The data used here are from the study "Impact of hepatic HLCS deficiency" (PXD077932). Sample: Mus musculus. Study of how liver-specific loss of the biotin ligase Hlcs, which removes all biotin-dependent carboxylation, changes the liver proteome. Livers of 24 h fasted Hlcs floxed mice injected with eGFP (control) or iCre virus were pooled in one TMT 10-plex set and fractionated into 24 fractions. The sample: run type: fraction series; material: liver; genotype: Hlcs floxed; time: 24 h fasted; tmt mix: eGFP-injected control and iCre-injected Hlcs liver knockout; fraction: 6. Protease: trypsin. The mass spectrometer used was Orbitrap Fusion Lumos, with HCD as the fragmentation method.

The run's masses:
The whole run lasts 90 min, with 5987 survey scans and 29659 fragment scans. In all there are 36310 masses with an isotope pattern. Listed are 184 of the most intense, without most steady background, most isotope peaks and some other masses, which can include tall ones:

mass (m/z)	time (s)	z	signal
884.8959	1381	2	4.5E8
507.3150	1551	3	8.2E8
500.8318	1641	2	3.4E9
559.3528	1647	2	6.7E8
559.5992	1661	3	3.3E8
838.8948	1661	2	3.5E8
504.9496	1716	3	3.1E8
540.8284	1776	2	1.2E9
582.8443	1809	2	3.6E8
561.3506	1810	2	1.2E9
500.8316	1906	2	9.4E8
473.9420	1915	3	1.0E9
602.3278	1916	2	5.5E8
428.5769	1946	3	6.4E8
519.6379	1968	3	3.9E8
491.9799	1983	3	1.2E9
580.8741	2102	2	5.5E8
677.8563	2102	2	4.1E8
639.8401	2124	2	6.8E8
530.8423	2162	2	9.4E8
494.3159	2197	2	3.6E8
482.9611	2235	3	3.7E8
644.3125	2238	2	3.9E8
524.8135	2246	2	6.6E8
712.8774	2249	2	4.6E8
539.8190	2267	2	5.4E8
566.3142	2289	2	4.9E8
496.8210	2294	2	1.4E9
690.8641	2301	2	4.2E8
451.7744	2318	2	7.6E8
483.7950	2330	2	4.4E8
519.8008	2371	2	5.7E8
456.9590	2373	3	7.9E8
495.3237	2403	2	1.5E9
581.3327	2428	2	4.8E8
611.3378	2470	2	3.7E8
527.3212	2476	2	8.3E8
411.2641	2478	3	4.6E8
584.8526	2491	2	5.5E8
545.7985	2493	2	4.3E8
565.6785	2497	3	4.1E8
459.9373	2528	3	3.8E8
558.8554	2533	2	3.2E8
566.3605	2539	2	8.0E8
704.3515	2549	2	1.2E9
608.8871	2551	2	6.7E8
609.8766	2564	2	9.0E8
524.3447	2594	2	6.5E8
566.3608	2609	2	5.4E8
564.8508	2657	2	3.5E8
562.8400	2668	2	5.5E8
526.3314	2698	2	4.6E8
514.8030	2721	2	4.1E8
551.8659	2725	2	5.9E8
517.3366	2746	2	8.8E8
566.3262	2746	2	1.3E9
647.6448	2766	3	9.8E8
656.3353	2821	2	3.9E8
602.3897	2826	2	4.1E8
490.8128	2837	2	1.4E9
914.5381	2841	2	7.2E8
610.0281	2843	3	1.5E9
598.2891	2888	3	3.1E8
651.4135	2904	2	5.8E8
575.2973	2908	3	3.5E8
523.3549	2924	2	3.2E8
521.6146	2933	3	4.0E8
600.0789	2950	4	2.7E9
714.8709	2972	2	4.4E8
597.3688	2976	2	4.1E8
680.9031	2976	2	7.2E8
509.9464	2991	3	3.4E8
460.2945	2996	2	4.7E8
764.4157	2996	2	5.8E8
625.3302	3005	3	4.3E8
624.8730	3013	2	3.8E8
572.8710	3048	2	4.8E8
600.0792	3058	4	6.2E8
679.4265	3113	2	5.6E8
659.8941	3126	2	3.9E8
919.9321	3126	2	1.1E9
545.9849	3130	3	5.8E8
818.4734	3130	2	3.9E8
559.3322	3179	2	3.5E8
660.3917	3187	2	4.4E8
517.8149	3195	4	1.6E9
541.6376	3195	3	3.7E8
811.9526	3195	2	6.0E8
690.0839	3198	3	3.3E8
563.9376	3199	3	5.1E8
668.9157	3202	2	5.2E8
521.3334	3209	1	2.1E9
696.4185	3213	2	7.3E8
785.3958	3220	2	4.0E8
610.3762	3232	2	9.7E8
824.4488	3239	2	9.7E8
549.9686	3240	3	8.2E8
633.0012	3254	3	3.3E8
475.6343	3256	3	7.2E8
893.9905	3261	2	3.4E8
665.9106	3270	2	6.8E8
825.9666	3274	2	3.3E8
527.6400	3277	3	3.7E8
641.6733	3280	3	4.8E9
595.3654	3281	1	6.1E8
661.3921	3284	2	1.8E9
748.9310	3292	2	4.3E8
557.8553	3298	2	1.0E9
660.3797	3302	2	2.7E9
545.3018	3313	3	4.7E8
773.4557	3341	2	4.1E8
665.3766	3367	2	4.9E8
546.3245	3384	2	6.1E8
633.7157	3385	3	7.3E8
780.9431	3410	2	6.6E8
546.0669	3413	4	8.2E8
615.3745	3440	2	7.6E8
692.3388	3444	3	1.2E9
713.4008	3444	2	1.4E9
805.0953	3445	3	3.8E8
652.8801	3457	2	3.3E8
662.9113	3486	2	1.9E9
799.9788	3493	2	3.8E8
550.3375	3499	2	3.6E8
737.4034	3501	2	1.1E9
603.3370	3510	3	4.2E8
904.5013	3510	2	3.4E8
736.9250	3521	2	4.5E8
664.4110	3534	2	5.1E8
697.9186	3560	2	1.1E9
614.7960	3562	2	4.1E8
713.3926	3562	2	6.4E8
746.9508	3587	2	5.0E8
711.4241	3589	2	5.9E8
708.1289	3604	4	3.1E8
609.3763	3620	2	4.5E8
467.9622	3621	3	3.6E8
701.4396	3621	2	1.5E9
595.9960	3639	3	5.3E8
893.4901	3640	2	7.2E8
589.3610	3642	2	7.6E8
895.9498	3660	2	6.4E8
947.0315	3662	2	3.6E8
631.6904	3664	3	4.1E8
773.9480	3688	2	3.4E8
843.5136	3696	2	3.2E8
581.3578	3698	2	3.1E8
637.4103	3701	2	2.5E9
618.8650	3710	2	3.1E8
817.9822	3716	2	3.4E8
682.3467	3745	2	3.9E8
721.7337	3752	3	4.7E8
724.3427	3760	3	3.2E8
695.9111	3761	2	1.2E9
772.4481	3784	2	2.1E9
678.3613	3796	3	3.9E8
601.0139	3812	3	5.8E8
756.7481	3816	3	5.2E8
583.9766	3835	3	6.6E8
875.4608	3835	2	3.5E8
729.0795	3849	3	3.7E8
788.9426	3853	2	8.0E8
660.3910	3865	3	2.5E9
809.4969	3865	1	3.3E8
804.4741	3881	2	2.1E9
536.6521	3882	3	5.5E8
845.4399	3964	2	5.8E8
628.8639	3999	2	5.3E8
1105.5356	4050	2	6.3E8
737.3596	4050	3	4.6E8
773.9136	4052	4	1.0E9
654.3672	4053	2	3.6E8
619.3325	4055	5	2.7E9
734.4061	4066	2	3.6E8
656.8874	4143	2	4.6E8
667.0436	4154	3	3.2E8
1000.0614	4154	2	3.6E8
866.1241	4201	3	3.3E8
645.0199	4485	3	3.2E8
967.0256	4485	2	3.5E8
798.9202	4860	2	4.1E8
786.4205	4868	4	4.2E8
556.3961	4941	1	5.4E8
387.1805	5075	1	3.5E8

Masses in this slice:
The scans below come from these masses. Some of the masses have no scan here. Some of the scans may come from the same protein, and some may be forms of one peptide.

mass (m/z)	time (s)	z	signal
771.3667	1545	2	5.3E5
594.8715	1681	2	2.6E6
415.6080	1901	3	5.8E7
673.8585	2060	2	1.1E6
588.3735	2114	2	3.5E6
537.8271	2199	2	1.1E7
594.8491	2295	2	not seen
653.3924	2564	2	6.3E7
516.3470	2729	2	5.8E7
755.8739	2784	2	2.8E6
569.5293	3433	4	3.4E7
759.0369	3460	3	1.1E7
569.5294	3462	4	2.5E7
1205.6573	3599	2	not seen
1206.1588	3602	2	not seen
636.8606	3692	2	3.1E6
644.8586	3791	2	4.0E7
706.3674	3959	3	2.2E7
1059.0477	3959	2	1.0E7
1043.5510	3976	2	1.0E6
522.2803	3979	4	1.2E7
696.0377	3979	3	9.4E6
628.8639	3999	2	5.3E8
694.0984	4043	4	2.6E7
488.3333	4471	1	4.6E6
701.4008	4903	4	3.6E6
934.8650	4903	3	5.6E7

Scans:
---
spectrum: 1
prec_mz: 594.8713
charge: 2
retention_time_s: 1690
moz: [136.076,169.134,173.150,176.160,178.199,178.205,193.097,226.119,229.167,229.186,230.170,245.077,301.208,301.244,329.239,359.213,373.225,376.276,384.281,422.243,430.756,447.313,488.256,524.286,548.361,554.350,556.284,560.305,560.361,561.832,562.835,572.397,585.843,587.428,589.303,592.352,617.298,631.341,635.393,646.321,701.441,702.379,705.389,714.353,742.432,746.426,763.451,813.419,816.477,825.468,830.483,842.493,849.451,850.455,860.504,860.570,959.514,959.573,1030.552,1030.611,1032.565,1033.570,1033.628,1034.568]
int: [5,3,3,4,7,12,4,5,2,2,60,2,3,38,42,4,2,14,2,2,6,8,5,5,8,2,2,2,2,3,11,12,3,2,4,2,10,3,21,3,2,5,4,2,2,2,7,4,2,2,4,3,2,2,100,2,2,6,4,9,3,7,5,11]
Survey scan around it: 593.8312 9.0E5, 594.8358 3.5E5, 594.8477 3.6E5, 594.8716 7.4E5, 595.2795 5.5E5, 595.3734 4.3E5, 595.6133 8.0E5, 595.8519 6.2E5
Matched peaks:
447.31  y(2)
548.36  y(3)
635.39  y(4)
763.45  y(5)
860.50  y(6)
430.76  y(6)^2+
329.24  b(1)
554.35  b(3)
742.43  b(5)
746.43  y(5)-17
373.23  y(5)-18^2+
842.49  y(6)-18
422.24  y(6)-17^2+
301.24  a(1)
226.12  int(PQ)
230.17  tag ion
Rank 1: [TMT6plex]-VPQSTK[TMT6plex]A - 0.95
From: Methylmalonate-semialdehyde/malonate-semialdehyde dehydrogenase [acylating], mitochondrial (Aldh6a1, Q9EQ20)

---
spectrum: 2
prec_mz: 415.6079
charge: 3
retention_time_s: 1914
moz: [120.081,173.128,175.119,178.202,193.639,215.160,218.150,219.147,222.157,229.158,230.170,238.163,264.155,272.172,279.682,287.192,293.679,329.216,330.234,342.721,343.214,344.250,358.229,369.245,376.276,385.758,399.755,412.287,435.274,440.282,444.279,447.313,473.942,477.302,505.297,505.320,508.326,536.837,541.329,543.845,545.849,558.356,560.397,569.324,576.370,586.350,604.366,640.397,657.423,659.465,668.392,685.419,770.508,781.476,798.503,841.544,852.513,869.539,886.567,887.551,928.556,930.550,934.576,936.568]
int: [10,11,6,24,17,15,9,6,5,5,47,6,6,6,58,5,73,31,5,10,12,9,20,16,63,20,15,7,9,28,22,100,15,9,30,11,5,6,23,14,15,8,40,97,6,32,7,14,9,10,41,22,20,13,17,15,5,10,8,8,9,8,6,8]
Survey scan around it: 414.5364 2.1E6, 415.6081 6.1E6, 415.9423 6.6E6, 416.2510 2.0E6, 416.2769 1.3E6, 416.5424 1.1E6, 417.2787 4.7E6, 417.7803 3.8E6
Matched peaks:
376.28  y(1)
447.31  y(2)
560.40  y(3)
659.47  y(4)
330.23  y(4)^2+
193.64  b(1)^2+
229.16  b(2)^2+
586.35  b(3)
293.68  b(3)^2+
685.42  b(4)
343.21  b(4)^2+
798.50  b(5)
399.76  b(5)^2+
869.54  b(6)
435.27  b(6)^2+
440.28  b(2)-17
569.32  b(3)-17
668.39  b(4)-17
781.48  b(5)-17
852.51  b(6)-17
558.36  a(3)
657.42  a(4)
770.51  a(5)
841.54  a(6)
230.17  tag ion
Rank 1: [TMT6plex]-RAEVLAK[TMT6plex] - 0.98
From: Delta-1-pyrroline-5-carboxylate dehydrogenase, mitochondrial (Aldh4a1, Q8CHT0) (or a close relative)

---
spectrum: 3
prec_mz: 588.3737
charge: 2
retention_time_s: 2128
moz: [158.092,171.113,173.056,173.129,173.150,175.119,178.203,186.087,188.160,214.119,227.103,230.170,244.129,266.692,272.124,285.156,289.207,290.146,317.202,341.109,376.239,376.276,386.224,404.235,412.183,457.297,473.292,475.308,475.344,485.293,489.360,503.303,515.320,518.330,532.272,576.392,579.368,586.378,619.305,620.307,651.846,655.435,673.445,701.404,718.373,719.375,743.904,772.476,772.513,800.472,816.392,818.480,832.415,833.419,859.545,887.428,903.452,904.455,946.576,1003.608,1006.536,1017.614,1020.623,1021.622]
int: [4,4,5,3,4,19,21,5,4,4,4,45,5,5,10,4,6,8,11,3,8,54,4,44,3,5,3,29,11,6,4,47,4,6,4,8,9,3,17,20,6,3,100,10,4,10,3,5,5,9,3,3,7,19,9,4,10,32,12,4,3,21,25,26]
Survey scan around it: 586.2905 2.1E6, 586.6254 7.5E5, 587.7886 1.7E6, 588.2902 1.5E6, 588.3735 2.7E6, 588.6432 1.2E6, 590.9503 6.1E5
Matched peaks:
376.28  y(1)
475.34  y(2)
576.39  y(3)
673.45  y(4)
772.51  y(5)
859.55  y(6)
317.20  b(1)
404.24  b(2)
503.30  b(3)
701.40  b(5)
800.47  b(6)
655.44  y(4)-18
386.22  b(2)-18
485.29  b(3)-18
289.21  a(1)
376.24  a(2)
475.31  a(3)
772.48  a(6)
579.37  prec-18^2+
230.17  tag ion
Rank 1: [TMT6plex]-SSVPTVK[TMT6plex] - 0.99
From: Methylmalonate-semialdehyde/malonate-semialdehyde dehydrogenase [acylating], mitochondrial (Aldh6a1, Q9EQ20)

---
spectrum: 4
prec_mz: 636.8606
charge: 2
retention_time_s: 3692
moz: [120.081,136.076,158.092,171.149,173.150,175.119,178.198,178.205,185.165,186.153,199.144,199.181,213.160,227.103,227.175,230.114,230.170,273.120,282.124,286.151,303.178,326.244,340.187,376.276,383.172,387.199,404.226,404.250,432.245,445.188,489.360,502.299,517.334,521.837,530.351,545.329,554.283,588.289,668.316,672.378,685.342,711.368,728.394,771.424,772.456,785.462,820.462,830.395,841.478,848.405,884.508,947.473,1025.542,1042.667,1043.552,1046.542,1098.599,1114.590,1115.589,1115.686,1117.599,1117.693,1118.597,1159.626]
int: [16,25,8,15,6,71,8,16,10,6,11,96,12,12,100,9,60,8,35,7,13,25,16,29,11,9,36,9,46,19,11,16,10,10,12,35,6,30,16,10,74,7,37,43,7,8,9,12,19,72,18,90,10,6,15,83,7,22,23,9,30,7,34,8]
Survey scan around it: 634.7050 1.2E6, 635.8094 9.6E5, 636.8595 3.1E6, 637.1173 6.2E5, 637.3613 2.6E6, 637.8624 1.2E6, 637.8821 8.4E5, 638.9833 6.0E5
Matched peaks:
175.12  y(1)
502.30  y(4)
728.39  y(6)
841.48  y(7)
432.25  b(1)
545.33  b(2)
771.42  b(4)
884.51  b(5)
1098.60  b(7)
158.09  y(1)-17
273.12  y(2)-17
711.37  y(6)-17
404.25  a(1)
517.33  a(2)
340.19  int(LPE)
554.28  int(PELVD)
230.17  tag ion
Rank 1: [TMT6plex]-W[Oxidation]LPELVDR - 0.90
From: Methylmalonate-semialdehyde/malonate-semialdehyde dehydrogenase [acylating], mitochondrial (Aldh6a1, Q9EQ20)

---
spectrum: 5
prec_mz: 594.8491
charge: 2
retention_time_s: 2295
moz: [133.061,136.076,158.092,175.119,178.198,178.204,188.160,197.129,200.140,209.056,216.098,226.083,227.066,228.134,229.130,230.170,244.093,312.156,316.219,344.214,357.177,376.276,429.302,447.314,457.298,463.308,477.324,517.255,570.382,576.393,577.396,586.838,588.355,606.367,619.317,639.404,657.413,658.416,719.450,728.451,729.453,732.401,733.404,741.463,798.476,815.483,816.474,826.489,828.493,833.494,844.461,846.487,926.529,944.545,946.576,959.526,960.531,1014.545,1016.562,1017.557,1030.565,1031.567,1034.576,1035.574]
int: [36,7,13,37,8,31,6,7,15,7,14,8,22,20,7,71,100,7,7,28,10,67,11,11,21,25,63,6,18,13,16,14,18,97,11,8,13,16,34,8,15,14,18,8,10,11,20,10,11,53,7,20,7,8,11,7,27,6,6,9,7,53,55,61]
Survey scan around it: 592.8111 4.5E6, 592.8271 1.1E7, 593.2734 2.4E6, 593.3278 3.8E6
Matched peaks:
175.12  y(1)
619.32  y(6)
732.40  y(7)
344.21  b(1)
457.30  b(2)
570.38  b(3)
657.41  b(4)
728.45  b(5)
815.48  b(6)
158.09  y(1)-17
229.13  y(2)-17
639.40  b(4)-18
316.22  a(1)
429.30  a(2)
230.17  tag ion
Rank 1: [TMT6plex]-NLLSASQAR - 0.99
From: Fumarylacetoacetase (Fah, P35505)

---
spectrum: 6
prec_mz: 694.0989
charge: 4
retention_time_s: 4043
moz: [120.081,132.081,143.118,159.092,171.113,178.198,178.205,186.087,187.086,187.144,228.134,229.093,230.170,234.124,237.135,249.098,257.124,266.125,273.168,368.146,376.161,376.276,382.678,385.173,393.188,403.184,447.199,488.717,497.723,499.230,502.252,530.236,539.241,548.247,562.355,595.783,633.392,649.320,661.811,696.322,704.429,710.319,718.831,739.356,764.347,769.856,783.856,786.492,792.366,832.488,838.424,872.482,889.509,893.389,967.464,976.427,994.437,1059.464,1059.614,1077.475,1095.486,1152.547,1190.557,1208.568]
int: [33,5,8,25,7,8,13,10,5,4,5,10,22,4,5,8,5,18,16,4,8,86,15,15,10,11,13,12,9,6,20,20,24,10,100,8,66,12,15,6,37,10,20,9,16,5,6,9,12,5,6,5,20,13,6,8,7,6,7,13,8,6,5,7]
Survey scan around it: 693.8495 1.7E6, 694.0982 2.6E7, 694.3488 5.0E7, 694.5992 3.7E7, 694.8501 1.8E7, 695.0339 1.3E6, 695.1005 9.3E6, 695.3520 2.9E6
Matched peaks:
376.28  y(1)
562.36  y(2)
633.39  y(3)
704.43  y(4)
832.49  y(5)
889.51  y(6)
1059.61  y(8)
266.13  b(2)
403.18  b(3)
502.25  b(4)
649.32  b(5)
764.35  b(6)
382.68  b(6)^2+
893.39  b(7)
447.20  b(7)^2+
994.44  b(8)
497.72  b(8)^2+
1095.49  b(9)
548.25  b(9)^2+
1208.57  b(10)
661.81  b(11)^2+
718.83  b(12)^2+
792.37  b(13)^2+
273.17  y(2)-17^2+
872.48  y(6)-17
249.10  b(2)-17
385.17  b(3)-18
976.43  b(8)-18
488.72  b(8)-18^2+
1077.48  b(9)-18
539.24  b(9)-18^2+
1190.56  b(10)-18
595.78  b(10)-18^2+
710.32  b(12)-17^2+
783.86  b(13)-17^2+
143.12  int(GL-28)
171.11  int(GL)
186.09  int(GQ)
228.13  int(LN)
229.09  int(NN)
237.14  int(HV)
257.12  int(GQA)
376.16  int(NNF)
499.23  int(HVFD)
120.08  immonium F
159.09  immonium W
230.17  tag ion
Rank 1: HQHVFDETTLNNFMGLGQAAWK[TMT6plex] - 0.99
From: Fumarylacetoacetase (Fah, P35505)

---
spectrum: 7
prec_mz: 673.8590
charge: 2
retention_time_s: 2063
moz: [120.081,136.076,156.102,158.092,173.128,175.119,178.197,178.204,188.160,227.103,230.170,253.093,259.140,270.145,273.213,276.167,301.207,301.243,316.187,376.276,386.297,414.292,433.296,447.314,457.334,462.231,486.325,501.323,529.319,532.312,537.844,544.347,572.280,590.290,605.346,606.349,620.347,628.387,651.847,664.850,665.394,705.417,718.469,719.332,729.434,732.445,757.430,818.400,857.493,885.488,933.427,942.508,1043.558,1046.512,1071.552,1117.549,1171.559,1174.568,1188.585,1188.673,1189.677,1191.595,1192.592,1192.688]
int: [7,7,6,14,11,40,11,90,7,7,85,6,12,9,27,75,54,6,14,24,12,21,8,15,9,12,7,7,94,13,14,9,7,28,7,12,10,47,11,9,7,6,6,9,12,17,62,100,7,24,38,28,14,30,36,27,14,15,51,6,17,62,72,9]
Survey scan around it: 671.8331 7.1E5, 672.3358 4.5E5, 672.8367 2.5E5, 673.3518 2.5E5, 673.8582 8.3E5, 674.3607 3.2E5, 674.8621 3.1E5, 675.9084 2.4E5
Matched peaks:
175.12  y(1)
276.17  y(2)
462.23  y(4)
590.29  y(5)
719.33  y(6)
818.40  y(7)
933.43  y(8)
1046.51  y(9)
301.21  b(1)
414.29  b(2)
529.32  b(3)
628.39  b(4)
757.43  b(5)
885.49  b(6)
942.51  b(7)
1071.55  b(8)
158.09  y(1)-17
259.14  y(2)-17
572.28  y(5)-18
273.21  a(1)
386.30  a(2)
501.32  a(3)
729.43  a(5)
857.49  a(6)
1043.56  a(8)
664.85  prec-18^2+
230.17  tag ion
Rank 1: [TMT6plex]-AIDVEQGQ[Deamidated]TR - 0.99
From: Fumarylacetoacetase (Fah, P35505)

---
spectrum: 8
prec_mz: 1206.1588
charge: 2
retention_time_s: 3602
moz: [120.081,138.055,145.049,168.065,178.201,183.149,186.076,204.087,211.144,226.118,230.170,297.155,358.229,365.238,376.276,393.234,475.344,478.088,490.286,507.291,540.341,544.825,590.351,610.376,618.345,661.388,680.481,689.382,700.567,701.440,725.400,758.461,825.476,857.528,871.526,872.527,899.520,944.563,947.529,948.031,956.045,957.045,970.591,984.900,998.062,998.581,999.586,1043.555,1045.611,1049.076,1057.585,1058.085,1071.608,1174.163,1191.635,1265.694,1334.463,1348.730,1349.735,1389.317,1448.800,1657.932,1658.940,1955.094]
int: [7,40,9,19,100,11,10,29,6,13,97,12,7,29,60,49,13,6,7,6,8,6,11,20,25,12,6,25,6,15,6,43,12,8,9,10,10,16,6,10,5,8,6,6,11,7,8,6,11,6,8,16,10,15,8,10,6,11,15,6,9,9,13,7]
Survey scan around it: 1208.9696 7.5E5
Matched peaks:
376.28  y(1)
475.34  y(2)
701.44  y(4)
758.46  y(5)
857.53  y(6)
944.56  y(7)
1045.61  y(8)
1265.69  y(10)
393.23  b(1)
490.29  b(2)
618.35  b(3)
689.38  b(4)
899.52  b(6)
998.58  b(7)
1191.64  y(9)-17
1348.73  y(11)-64
1657.93  y(14)-64
365.24  a(1)
590.35  a(3)
661.39  a(4)
871.53  a(6)
970.59  a(7)
297.16  int(PQA)
507.29  int(PQAPI)
230.17  tag ion
872.53  a(6) M+1
999.59  b(7) M+1
1349.74  y(11)-64 M+1
1658.94  y(14)-64 M+1
Rank 1: [TMT6plex]-YPQAPIVM[Oxidation]GYTSVGPEVK[TMT6plex] at M+1 - 0.99
From: Aldehyde oxidase 1 (Aox1, O54754)

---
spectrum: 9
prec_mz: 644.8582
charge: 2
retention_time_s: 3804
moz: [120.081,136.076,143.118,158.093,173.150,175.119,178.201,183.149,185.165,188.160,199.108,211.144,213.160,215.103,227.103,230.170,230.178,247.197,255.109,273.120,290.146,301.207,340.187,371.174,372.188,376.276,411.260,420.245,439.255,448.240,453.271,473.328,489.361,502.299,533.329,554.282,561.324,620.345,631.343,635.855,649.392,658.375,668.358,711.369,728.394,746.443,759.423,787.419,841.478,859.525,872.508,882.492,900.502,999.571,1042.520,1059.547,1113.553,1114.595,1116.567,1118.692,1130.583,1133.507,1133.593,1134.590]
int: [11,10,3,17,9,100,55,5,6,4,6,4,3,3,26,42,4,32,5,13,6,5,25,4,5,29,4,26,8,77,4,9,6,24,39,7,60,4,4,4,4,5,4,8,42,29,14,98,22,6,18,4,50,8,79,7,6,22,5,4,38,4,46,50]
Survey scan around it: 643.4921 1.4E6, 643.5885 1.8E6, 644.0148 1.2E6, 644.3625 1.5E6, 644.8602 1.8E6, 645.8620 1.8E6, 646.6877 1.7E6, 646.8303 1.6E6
Relative to scan 4, this peptide measures about 16.00 Da heavier. Recurring here: scan 4's y(1), y(4), y(6) and y(7). Shifted by that mass: that scan's b(1) to 448.24, b(2) to 561.32, b(4) to 787.42, b(5) to 900.50, b(7) to 1114.60.
Matched peaks:
175.12  y(1)
290.15  y(2)
502.30  y(4)
631.34  y(5)
728.39  y(6)
841.48  y(7)
448.24  b(1)
561.32  b(2)
658.38  b(3)
787.42  b(4)
900.50  b(5)
999.57  b(6)
1114.60  b(7)
158.09  y(1)-17
273.12  y(2)-17
372.19  y(3)-17
711.37  y(6)-17
882.49  b(5)-18
420.25  a(1)
533.33  a(2)
759.42  a(4)
872.51  a(5)
635.86  prec-18^2+
183.15  int(LP-28)
185.17  int(LV-28)
199.11  int(PE-28)
211.14  int(LP)
213.16  int(LV)
215.10  int(VD)
227.10  int(PE)
340.19  int(LPE)
439.26  int(PELV)
453.27  int(LPEL)
554.28  int(PELVD)
230.17  tag ion
Rank 1: [TMT6plex]-W[Dioxidation]LPELVDR - 0.90
From: Methylmalonate-semialdehyde/malonate-semialdehyde dehydrogenase [acylating], mitochondrial (Aldh6a1, Q9EQ20)

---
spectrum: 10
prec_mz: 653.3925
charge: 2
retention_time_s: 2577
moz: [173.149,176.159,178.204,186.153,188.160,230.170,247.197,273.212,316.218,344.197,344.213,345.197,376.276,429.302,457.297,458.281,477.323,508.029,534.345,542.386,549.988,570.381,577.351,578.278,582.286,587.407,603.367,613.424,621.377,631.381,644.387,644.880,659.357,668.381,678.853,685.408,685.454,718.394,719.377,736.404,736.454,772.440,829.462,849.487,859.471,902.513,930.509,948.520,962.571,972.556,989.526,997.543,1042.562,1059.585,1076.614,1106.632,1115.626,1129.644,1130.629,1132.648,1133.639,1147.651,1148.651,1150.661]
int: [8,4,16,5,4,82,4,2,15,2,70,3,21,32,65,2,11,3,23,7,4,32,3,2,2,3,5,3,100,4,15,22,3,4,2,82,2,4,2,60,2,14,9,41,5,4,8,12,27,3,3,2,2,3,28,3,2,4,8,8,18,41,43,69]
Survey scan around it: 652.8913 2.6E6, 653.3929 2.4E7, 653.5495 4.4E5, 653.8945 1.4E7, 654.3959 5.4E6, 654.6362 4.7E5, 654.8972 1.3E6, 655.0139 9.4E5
Matched peaks:
376.28  y(1)
477.32  y(2)
534.35  y(3)
621.38  y(4)
736.40  y(5)
849.49  y(6)
962.57  y(7)
344.21  b(1)
457.30  b(2)
570.38  b(3)
685.41  b(4)
772.44  b(5)
829.46  b(6)
930.51  b(7)
603.37  y(4)-18
718.39  y(5)-18
719.38  y(5)-17
668.38  b(4)-17
316.22  a(1)
429.30  a(2)
542.39  a(3)
902.51  a(7)
644.39  prec-18^2+
644.88  prec-17^2+
230.17  tag ion
Rank 1: [TMT6plex]-NLIDSGTK[TMT6plex] - 0.99
From: Methylmalonate-semialdehyde/malonate-semialdehyde dehydrogenase [acylating], mitochondrial (Aldh6a1, Q9EQ20)

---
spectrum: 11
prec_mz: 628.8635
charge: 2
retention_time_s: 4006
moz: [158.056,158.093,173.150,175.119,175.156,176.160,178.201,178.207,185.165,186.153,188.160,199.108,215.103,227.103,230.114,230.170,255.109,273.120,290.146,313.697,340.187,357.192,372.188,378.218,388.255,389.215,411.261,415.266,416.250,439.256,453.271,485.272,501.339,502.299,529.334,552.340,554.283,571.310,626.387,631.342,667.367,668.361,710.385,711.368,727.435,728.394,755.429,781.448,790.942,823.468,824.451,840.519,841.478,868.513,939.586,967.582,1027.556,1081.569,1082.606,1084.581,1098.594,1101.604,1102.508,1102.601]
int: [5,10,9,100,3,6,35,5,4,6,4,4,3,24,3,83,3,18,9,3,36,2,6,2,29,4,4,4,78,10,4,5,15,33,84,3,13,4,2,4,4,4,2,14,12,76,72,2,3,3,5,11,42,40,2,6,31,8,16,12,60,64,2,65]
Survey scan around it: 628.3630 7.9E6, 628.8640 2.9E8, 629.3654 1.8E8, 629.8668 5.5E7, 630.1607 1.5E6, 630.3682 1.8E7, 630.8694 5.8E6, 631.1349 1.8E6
Against scan 4, the neutral mass is about 15.99 Da lighter. The peaks in common include scan 4's y(1), y(4), y(6) and y(7). Shifted by that mass: that scan's b(1) to 416.25, b(2) to 529.33, b(4) to 755.43, b(5) to 868.51, b(7) to 1082.61.
Matched peaks:
175.12  y(1)
290.15  y(2)
389.22  y(3)
502.30  y(4)
631.34  y(5)
728.39  y(6)
841.48  y(7)
416.25  b(1)
529.33  b(2)
626.39  b(3)
755.43  b(4)
868.51  b(5)
967.58  b(6)
1082.61  b(7)
158.09  y(1)-17
273.12  y(2)-17
372.19  y(3)-17
485.27  y(4)-17
710.39  y(6)-18
711.37  y(6)-17
823.47  y(7)-18
824.45  y(7)-17
388.26  a(1)
501.34  a(2)
727.44  a(4)
840.52  a(5)
939.59  a(6)
199.11  int(PE-28)
215.10  int(VD)
227.10  int(PE)
340.19  int(LPE)
439.26  int(PELV)
453.27  int(LPEL)
554.28  int(PELVD)
230.17  tag ion
Rank 1: [TMT6plex]-WLPELVDR - 0.99
From: Methylmalonate-semialdehyde/malonate-semialdehyde dehydrogenase [acylating], mitochondrial (Aldh6a1, Q9EQ20)

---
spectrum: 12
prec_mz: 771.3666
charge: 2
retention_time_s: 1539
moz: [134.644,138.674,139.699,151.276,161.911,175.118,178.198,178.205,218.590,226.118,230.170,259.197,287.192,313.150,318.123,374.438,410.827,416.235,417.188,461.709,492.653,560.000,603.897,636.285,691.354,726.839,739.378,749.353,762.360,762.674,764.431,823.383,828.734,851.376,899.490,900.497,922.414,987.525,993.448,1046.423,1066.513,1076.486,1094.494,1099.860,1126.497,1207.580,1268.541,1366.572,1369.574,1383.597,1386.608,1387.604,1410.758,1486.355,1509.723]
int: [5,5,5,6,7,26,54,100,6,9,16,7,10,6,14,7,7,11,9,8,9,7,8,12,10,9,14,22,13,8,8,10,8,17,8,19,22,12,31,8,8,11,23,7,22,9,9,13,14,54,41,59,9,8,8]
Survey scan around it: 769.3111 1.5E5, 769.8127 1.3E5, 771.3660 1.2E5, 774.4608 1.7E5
Matched peaks:
175.12  y(1)
691.35  y(6)
1126.50  y(10)
287.19  b(1)
416.24  b(2)
636.29  b(4)
851.38  b(6)
922.41  b(7)
993.45  b(8)
1094.49  b(9)
1207.58  b(10)
318.12  y(2)-17
1076.49  b(9)-18
259.20  a(1)
823.38  a(6)
762.36  prec-18^2+
230.17  tag ion
Rank 1: [TMT6plex]-GEGM[Dioxidation]SQAATIC[Carbamidomethyl]R - 0.90
From: Fumarylacetoacetase (Fah, P35505)

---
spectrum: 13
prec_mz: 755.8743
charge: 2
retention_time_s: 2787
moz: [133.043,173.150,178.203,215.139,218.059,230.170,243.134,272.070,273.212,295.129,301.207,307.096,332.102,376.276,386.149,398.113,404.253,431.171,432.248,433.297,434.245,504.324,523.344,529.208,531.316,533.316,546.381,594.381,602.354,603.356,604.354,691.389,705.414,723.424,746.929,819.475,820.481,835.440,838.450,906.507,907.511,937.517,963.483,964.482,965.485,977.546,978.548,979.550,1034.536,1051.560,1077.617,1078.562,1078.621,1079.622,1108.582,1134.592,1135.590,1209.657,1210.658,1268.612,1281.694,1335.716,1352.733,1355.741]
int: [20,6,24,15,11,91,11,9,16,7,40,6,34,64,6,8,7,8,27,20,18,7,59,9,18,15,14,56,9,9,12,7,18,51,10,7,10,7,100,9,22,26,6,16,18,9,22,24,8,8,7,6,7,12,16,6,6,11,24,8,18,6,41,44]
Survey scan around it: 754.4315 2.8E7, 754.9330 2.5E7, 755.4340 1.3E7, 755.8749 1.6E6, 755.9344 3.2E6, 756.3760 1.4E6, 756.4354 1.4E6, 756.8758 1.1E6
Matched peaks:
376.28  y(1)
523.34  y(2)
594.38  y(3)
723.42  y(4)
838.45  y(5)
937.52  y(6)
1051.56  y(7)
1108.58  y(8)
1268.61  y(9)
243.13  b(2)
705.41  y(4)-18
1034.54  y(7)-17
215.14  a(2)
332.10  int(C[Carbamidomethyl]GN)
431.17  int(C[Carbamidomethyl]GNV)
133.04  immonium C(cam)
230.17  tag ion
Rank 1: LEC[Carbamidomethyl]GNVDEAFK[TMT6plex] - 0.99
From: Aldehyde oxidase 1 (Aox1, O54754)

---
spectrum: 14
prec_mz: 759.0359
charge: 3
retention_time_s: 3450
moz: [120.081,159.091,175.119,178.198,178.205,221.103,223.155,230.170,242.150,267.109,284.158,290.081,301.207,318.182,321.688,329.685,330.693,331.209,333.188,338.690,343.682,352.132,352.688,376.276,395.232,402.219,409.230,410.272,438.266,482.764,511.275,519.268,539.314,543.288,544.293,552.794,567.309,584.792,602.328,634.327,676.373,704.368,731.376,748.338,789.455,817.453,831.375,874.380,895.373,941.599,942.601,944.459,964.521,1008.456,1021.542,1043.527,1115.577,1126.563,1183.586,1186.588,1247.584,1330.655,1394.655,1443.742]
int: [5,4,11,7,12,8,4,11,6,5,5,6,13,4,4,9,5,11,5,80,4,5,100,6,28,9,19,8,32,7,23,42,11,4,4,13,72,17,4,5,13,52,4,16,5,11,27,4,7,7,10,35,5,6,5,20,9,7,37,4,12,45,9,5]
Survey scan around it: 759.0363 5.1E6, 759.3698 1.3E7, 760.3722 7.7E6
Matched peaks:
175.12  y(1)
333.19  y(3)
519.27  y(4)
748.34  y(6)
895.37  y(7)
1008.46  y(8)
301.21  b(1)
438.27  b(2)
567.31  b(3)
284.16  b(3)^2+
704.37  b(4)
352.69  b(4)^2+
817.45  b(5)
409.23  b(5)^2+
964.52  b(6)
482.76  b(6)^2+
1021.54  b(7)
511.28  b(7)^2+
584.79  b(8)^2+
634.33  b(9)^2+
831.38  y(7)-64
944.46  y(8)-64
1043.53  y(9)-64
1247.58  y(11)-64
1394.66  y(12)-64
343.68  b(4)-18^2+
410.27  a(2)
539.31  a(3)
676.37  a(4)
789.46  a(5)
267.11  int(HE)
318.18  int(IFG)
352.13  int(FGM[Oxidation])
120.08  immonium F
159.09  immonium W
230.17  tag ion
Rank 1: [TMT6plex]-AHEHIFGM[Oxidation]VLM[Oxidation]NDWSAR - 0.99
From: Fumarylacetoacetase (Fah, P35505)

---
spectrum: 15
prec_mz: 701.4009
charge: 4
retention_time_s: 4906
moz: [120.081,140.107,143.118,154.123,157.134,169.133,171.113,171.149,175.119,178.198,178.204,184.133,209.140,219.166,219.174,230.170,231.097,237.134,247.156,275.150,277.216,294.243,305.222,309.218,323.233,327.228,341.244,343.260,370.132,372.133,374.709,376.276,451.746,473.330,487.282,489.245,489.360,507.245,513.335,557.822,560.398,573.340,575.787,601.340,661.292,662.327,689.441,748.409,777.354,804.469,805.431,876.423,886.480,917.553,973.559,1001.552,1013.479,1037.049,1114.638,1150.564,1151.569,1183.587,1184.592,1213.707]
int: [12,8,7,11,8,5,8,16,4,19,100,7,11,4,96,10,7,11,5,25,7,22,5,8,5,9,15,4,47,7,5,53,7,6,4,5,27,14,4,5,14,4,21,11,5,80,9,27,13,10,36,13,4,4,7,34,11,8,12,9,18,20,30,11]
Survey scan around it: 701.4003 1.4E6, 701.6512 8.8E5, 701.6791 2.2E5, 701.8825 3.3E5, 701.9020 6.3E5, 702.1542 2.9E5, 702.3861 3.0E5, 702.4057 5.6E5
Matched peaks:
376.28  y(1)
489.36  y(2)
560.40  y(3)
689.44  y(4)
804.47  y(5)
917.55  y(6)
601.34  b(3)
748.41  b(4)
805.43  b(5)
1001.55  b(7)
1114.64  b(8)
1213.71  b(9)
573.34  a(3)
973.56  a(7)
120.08  immonium F
230.17  tag ion
Rank 1: [TMT6plex]-EEIFGPVLVVLETETLDEAIK[TMT6plex] - 0.99
From: Methylmalonate-semialdehyde/malonate-semialdehyde dehydrogenase [acylating], mitochondrial (Aldh6a1, Q9EQ20)

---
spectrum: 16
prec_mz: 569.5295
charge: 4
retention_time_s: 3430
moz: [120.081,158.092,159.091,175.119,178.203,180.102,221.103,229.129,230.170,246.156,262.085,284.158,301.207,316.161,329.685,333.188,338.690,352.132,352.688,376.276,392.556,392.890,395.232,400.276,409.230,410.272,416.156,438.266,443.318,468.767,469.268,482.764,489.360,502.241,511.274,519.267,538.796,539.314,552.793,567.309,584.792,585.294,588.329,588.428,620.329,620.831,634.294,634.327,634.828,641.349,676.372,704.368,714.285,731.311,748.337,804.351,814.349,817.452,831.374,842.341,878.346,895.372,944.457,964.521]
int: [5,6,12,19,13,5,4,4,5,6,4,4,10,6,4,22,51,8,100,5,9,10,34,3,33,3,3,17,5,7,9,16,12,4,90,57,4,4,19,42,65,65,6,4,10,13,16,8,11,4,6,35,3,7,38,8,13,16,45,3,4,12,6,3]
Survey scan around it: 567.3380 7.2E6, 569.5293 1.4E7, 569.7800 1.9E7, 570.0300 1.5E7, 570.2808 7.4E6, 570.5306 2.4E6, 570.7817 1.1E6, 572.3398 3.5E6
The same neutral mass as scan 14, at another charge and at about the same time. The peaks in common include scan 14's b(7)^2+, b(8)^2+, b(9)^2+, y(1), y(3), y(4), y(6) and y(7).
Matched peaks:
175.12  y(1)
246.16  y(2)
333.19  y(3)
519.27  y(4)
634.29  y(5)
748.34  y(6)
895.37  y(7)
301.21  b(1)
438.27  b(2)
567.31  b(3)
284.16  b(3)^2+
704.37  b(4)
352.69  b(4)^2+
817.45  b(5)
409.23  b(5)^2+
964.52  b(6)
482.76  b(6)^2+
511.27  b(7)^2+
584.79  b(8)^2+
634.33  b(9)^2+
158.09  y(1)-17
229.13  y(2)-17
316.16  y(3)-17
502.24  y(4)-17
731.31  y(6)-17
831.37  y(7)-64
878.35  y(7)-17
944.46  y(8)-64
410.27  a(2)
539.31  a(3)
676.37  a(4)
262.09  int(M[Oxidation]N)
352.13  int(FGM[Oxidation])
416.16  int(NDW)
120.08  immonium F
159.09  immonium W
230.17  tag ion
585.29  b(8)^2+ M+1
634.83  b(9)^2+ M+1
Rank 1: [TMT6plex]-AHEHIFGM[Oxidation]VLM[Oxidation]NDWSAR - 0.99
From: Fumarylacetoacetase (Fah, P35505)

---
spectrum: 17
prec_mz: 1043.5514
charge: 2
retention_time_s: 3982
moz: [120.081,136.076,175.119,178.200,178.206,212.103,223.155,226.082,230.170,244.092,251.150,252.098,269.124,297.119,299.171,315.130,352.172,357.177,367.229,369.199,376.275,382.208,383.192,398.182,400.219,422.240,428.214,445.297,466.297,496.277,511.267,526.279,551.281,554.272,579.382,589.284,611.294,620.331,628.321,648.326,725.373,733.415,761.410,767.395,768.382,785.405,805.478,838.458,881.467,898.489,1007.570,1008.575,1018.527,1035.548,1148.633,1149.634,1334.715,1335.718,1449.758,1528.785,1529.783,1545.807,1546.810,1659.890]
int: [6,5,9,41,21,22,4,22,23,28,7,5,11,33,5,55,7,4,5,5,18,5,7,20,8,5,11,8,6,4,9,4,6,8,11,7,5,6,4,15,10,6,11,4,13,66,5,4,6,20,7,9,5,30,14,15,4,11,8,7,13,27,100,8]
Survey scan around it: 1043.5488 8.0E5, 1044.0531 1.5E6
Matched peaks:
175.12  y(1)
369.20  y(3)
589.28  y(5)
785.41  y(7)
898.49  y(8)
1035.55  y(9)
1148.63  y(10)
1334.72  y(11)
1545.81  y(13)
244.09  b(2)
315.13  b(3)
428.21  b(4)
352.17  y(3)-17
768.38  y(7)-17
881.47  y(8)-17
1018.53  y(9)-17
1528.79  y(13)-17
226.08  b(2)-18
297.12  b(3)-18
400.22  a(4)
212.10  int(PN)
223.16  int(LH-28)
251.15  int(LH)
299.17  int(NAL)
398.18  int(PNW)
511.27  int(LPNW)
554.27  int(PVGYH)
611.29  int(PVGYHG)
648.33  int(PNWLH)
761.41  int(PNWLHL)
136.08  immonium Y
1149.63  y(10) M+1
Rank 1: ENALLPNWLHLPVGYHGR - 0.99
From: Fumarylacetoacetase (Fah, P35505)

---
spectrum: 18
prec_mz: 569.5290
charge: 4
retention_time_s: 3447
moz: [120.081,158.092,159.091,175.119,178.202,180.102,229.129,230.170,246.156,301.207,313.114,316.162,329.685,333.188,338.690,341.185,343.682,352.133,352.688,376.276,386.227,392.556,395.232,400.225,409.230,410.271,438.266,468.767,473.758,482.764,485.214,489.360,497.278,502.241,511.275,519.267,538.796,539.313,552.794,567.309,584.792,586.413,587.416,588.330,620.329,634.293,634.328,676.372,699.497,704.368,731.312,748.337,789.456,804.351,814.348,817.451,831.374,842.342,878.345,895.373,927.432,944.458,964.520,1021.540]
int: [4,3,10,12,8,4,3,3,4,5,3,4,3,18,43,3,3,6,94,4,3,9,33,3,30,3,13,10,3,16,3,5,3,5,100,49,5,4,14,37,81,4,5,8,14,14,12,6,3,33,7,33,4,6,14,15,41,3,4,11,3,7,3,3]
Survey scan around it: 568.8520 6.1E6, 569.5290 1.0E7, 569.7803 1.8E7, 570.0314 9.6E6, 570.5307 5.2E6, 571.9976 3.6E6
The same neutral mass as scan 14, in a different charge state and at about the same time. The peaks in common include that scan's b(7)^2+, b(8)^2+, b(9)^2+, y(1), y(3), y(4), y(6) and y(7).
Matched peaks:
175.12  y(1)
246.16  y(2)
333.19  y(3)
519.27  y(4)
634.29  y(5)
748.34  y(6)
895.37  y(7)
301.21  b(1)
438.27  b(2)
567.31  b(3)
704.37  b(4)
352.69  b(4)^2+
817.45  b(5)
409.23  b(5)^2+
964.52  b(6)
482.76  b(6)^2+
1021.54  b(7)
511.28  b(7)^2+
341.19  b(7)^3+
584.79  b(8)^2+
634.33  b(9)^2+
158.09  y(1)-17
229.13  y(2)-17
316.16  y(3)-17
502.24  y(4)-17
731.31  y(6)-17
831.37  y(7)-64
878.35  y(7)-17
944.46  y(8)-64
343.68  b(4)-18^2+
400.23  b(5)-18^2+
473.76  b(6)-18^2+
410.27  a(2)
539.31  a(3)
676.37  a(4)
789.46  a(5)
352.13  int(FGM[Oxidation])
120.08  immonium F
159.09  immonium W
230.17  tag ion
Rank 1: [TMT6plex]-AHEHIFGM[Oxidation]VLM[Oxidation]NDWSAR - 0.99
From: Fumarylacetoacetase (Fah, P35505)

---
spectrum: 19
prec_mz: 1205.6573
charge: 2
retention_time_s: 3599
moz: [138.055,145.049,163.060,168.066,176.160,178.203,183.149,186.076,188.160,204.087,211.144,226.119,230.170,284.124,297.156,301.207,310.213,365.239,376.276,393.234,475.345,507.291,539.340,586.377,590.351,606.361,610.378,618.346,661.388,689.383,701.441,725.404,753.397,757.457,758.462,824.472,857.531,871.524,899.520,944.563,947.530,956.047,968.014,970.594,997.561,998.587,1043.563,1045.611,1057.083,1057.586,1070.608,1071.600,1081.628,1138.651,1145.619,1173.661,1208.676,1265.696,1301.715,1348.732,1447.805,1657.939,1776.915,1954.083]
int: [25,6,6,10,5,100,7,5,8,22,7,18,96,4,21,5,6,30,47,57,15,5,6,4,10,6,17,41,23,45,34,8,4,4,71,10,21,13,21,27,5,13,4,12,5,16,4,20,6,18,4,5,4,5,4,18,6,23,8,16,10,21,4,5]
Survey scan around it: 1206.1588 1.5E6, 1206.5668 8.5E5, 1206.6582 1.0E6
Matched peaks:
376.28  y(1)
475.35  y(2)
701.44  y(4)
758.46  y(5)
857.53  y(6)
944.56  y(7)
1045.61  y(8)
1208.68  y(9)
1265.70  y(10)
393.23  b(1)
618.35  b(3)
689.38  b(4)
899.52  b(6)
998.59  b(7)
1145.62  b(8)
586.38  y(3)-18
1348.73  y(11)-64
1447.81  y(12)-64
1657.94  y(14)-64
1954.08  y(17)-64
1081.63  b(8)-64
1138.65  b(9)-64
1301.72  b(10)-64
365.24  a(1)
590.35  a(3)
661.39  a(4)
871.52  a(6)
970.59  a(7)
1173.66  prec-64^2+
183.15  int(PI-28)
211.14  int(PI)
226.12  int(PQ)
284.12  int(GPE)
297.16  int(PQA)
310.21  int(PIV)
507.29  int(PQAPI)
606.36  int(PQAPIV)
230.17  tag ion
Rank 1: [TMT6plex]-YPQAPIVM[Oxidation]GYTSVGPEVK[TMT6plex] - 0.99
From: Aldehyde oxidase 1 (Aox1, O54754)

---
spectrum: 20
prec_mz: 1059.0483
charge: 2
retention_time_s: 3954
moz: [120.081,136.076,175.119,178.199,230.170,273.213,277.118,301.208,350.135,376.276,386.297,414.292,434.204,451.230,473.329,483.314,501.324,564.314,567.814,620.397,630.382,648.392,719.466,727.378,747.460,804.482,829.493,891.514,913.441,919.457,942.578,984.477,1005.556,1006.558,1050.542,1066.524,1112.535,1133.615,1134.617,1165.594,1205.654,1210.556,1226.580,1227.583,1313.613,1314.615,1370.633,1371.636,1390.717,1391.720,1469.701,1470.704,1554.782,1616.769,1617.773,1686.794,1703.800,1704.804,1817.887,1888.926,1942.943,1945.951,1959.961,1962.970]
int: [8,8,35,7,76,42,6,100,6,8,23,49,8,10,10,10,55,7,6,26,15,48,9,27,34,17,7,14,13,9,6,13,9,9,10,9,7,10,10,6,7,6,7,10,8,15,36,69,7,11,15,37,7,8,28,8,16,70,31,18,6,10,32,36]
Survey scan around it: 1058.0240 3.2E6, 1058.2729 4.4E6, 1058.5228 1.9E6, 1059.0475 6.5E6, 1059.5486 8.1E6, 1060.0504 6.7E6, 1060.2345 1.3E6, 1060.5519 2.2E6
Matched peaks:
175.12  y(1)
451.23  y(3)
564.31  y(4)
727.38  y(5)
913.44  y(7)
984.48  y(8)
1112.54  y(9)
1226.58  y(10)
1313.61  y(11)
1370.63  y(12)
1469.70  y(13)
1616.77  y(14)
1703.80  y(15)
301.21  b(1)
414.29  b(2)
501.32  b(3)
648.39  b(4)
747.46  b(5)
804.48  b(6)
891.51  b(7)
1005.56  b(8)
1133.62  b(9)
1390.72  b(12)
434.20  y(3)-17
483.31  b(3)-18
630.38  b(4)-18
273.21  a(1)
386.30  a(2)
473.33  a(3)
620.40  a(4)
719.47  a(5)
1050.54  prec-17^2+
277.12  int(FE)
350.14  int(GEY)
120.08  immonium F
136.08  immonium Y
230.17  tag ion
1006.56  b(8) M+1
1134.62  b(9) M+1
1227.58  y(10) M+1
1391.72  b(12) M+1
Rank 1: [TMT6plex]-AISFVGSNQAGEYIFER - 0.99
From: Methylmalonate-semialdehyde/malonate-semialdehyde dehydrogenase [acylating], mitochondrial (Aldh6a1, Q9EQ20)

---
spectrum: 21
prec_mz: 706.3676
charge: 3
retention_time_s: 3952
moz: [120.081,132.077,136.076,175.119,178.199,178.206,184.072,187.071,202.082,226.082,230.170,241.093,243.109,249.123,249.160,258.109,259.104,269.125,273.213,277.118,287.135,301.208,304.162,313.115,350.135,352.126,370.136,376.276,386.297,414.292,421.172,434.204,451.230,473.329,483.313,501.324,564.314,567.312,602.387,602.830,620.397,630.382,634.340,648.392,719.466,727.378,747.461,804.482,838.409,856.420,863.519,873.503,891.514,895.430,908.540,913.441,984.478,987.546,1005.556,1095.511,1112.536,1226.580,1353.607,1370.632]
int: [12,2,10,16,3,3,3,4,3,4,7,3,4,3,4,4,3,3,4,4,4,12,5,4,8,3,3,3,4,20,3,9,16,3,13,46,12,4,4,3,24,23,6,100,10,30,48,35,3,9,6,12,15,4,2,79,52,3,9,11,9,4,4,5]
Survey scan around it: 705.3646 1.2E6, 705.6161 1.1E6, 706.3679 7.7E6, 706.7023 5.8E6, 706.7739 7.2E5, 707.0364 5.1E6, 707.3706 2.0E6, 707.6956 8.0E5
The same neutral mass as scan 20, at another charge and at about the same time. Recurring here: scan 20's y(3), y(4), y(5), y(7), y(8), y(9), y(10) and y(12).
Matched peaks:
175.12  y(1)
304.16  y(2)
451.23  y(3)
564.31  y(4)
727.38  y(5)
856.42  y(6)
913.44  y(7)
984.48  y(8)
1112.54  y(9)
1226.58  y(10)
1370.63  y(12)
301.21  b(1)
414.29  b(2)
501.32  b(3)
648.39  b(4)
747.46  b(5)
804.48  b(6)
891.51  b(7)
1005.56  b(8)
287.14  y(2)-17
434.20  y(3)-17
838.41  y(6)-18
895.43  y(7)-18
1095.51  y(9)-17
1353.61  y(12)-17
483.31  b(3)-18
630.38  b(4)-18
873.50  b(7)-18
987.55  b(8)-18
273.21  a(1)
386.30  a(2)
473.33  a(3)
620.40  a(4)
719.47  a(5)
863.52  a(7)
184.07  int(SN-18)
187.07  int(GE)
202.08  int(SN)
241.09  int(GSN-18)
243.11  int(NQ)
249.12  int(FE-28)
258.11  int(AGE)
259.10  int(GSN)
277.12  int(FE)
350.14  int(GEY)
421.17  int(AGEY)
120.08  immonium F
136.08  immonium Y
230.17  tag ion
Rank 1: [TMT6plex]-AISFVGSNQAGEYIFER - 0.99
From: Methylmalonate-semialdehyde/malonate-semialdehyde dehydrogenase [acylating], mitochondrial (Aldh6a1, Q9EQ20)

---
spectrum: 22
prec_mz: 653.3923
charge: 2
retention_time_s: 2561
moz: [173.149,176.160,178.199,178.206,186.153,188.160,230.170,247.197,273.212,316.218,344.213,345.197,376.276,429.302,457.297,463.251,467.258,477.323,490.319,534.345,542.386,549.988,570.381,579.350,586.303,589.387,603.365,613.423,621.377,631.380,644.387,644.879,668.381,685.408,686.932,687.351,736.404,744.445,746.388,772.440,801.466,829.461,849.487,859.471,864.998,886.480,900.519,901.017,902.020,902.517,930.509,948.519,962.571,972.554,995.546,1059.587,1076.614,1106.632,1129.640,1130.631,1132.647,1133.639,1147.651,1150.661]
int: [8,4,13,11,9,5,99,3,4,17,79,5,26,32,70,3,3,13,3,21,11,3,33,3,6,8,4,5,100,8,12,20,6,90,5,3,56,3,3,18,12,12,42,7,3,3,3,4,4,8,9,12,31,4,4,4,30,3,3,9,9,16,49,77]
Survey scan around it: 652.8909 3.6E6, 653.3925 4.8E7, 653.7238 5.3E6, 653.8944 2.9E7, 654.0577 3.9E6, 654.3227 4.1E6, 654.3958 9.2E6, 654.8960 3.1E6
Same precursor as scan 10 and at about the same time. Recurring here: scan 10's b(7), y(1), y(2), y(3), y(4), y(5), y(6) and y(7).
Matched peaks:
376.28  y(1)
477.32  y(2)
534.35  y(3)
621.38  y(4)
736.40  y(5)
849.49  y(6)
962.57  y(7)
344.21  b(1)
457.30  b(2)
570.38  b(3)
685.41  b(4)
772.44  b(5)
829.46  b(6)
930.51  b(7)
603.37  y(4)-18
668.38  b(4)-17
316.22  a(1)
429.30  a(2)
542.39  a(3)
744.45  a(5)
801.47  a(6)
902.52  a(7)
644.39  prec-18^2+
644.88  prec-17^2+
230.17  tag ion
Rank 1: [TMT6plex]-NLIDSGTK[TMT6plex] - 0.99
From: Methylmalonate-semialdehyde/malonate-semialdehyde dehydrogenase [acylating], mitochondrial (Aldh6a1, Q9EQ20)

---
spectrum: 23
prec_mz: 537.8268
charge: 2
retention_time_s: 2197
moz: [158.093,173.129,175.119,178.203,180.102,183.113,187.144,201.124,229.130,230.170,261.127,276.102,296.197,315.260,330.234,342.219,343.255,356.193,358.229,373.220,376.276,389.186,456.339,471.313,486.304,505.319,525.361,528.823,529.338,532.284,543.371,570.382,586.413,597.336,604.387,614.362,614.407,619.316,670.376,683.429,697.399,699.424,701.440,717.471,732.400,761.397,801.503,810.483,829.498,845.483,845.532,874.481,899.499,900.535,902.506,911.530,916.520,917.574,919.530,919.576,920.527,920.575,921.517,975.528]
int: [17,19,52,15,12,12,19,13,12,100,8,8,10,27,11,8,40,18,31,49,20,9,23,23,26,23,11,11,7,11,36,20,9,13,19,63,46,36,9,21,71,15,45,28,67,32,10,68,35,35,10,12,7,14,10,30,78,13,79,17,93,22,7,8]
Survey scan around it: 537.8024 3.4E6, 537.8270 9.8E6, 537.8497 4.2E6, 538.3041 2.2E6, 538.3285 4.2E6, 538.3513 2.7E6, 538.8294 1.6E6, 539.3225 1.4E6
Against scan 5, this peptide measures about 114.04 Da lighter. Recurring here: scan 5's y(1), y(6) and y(7). Moved by the same mass: scan 5's b(2) to 343.26 (b(1) here), b(3) to 456.34 (b(2) here), b(4) to 543.37 (b(3) here), b(5) to 614.41 (b(4) here), b(6) to 701.44 (b(5) here).
Matched peaks:
175.12  y(1)
532.28  y(5)
619.32  y(6)
732.40  y(7)
343.26  b(1)
456.34  b(2)
543.37  b(3)
614.41  b(4)
701.44  b(5)
829.50  b(6)
900.54  b(7)
158.09  y(1)-17
229.13  y(2)-17
525.36  b(3)-18
683.43  b(5)-18
315.26  a(1)
586.41  a(4)
801.50  a(6)
528.82  prec-18^2+
230.17  tag ion
Rank 1: [TMT6plex]-LLSASQAR - 0.99
From: Fumarylacetoacetase (Fah, P35505)

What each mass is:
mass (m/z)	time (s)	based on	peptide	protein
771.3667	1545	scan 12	[TMT6plex]-GEGM[Dioxidation]SQAATIC[Carbamidomethyl]R	Fah
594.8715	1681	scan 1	[TMT6plex]-VPQSTK[TMT6plex]A	Aldh6a1
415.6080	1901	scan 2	[TMT6plex]-RAEVLAK[TMT6plex]	Aldh4a1 (or a close relative)
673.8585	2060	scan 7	[TMT6plex]-AIDVEQGQ[Deamidated]TR	Fah
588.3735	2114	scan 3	[TMT6plex]-SSVPTVK[TMT6plex]	Aldh6a1
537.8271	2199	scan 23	[TMT6plex]-LLSASQAR	Fah
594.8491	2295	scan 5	[TMT6plex]-NLLSASQAR	Fah
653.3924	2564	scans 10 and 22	[TMT6plex]-NLIDSGTK[TMT6plex]	Aldh6a1
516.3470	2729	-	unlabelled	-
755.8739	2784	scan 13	LEC[Carbamidomethyl]GNVDEAFK[TMT6plex]	Aox1
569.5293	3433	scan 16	[TMT6plex]-AHEHIFGM[Oxidation]VLM[Oxidation]NDWSAR	Fah
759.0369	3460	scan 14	[TMT6plex]-AHEHIFGM[Oxidation]VLM[Oxidation]NDWSAR	Fah
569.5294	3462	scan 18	[TMT6plex]-AHEHIFGM[Oxidation]VLM[Oxidation]NDWSAR	Fah
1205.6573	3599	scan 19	[TMT6plex]-YPQAPIVM[Oxidation]GYTSVGPEVK[TMT6plex]	Aox1
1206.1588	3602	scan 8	[TMT6plex]-YPQAPIVM[Oxidation]GYTSVGPEVK[TMT6plex] at M+1	Aox1
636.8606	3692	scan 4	[TMT6plex]-W[Oxidation]LPELVDR	Aldh6a1
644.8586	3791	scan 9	[TMT6plex]-W[Dioxidation]LPELVDR	Aldh6a1
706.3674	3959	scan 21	[TMT6plex]-AISFVGSNQAGEYIFER	Aldh6a1
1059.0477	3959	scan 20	[TMT6plex]-AISFVGSNQAGEYIFER	Aldh6a1
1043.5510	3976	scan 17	ENALLPNWLHLPVGYHGR	Fah
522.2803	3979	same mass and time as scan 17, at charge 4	ENALLPNWLHLPVGYHGR	Fah
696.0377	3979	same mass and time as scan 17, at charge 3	ENALLPNWLHLPVGYHGR	Fah
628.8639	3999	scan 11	[TMT6plex]-WLPELVDR	Aldh6a1
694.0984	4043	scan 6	HQHVFDETTLNNFMGLGQAAWK[TMT6plex]	Fah
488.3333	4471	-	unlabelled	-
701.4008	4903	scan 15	[TMT6plex]-EEIFGPVLVVLETETLDEAIK[TMT6plex]	Aldh6a1
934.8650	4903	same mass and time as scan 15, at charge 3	[TMT6plex]-EEIFGPVLVVLETETLDEAIK[TMT6plex]	Aldh6a1

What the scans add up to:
- Scans 1, 3, 4, 9, 10, 11, 15, 20, 21 and 22: 6 peptides of Methylmalonate-semialdehyde/malonate-semialdehyde dehydrogenase [acylating], mitochondrial (Aldh6a1, Q9EQ20). These scans cover residues 35-41, 71-77, 256-272, 332-339, 369-376 and 416-436 of its 535 residues.
- Scans 5, 6, 7, 12, 14, 16, 17, 18 and 23: 7 peptides of Fumarylacetoacetase (Fah, P35505). These scans cover residues 58-79, 87-95, 145-162, 221-237, 305-316 and 372-381 of its 419 residues.
- Scans 8, 13 and 19: 2 peptides of Aldehyde oxidase 1 (Aox1, O54754). These scans cover residues 258-275 and 718-728 of its 1333 residues.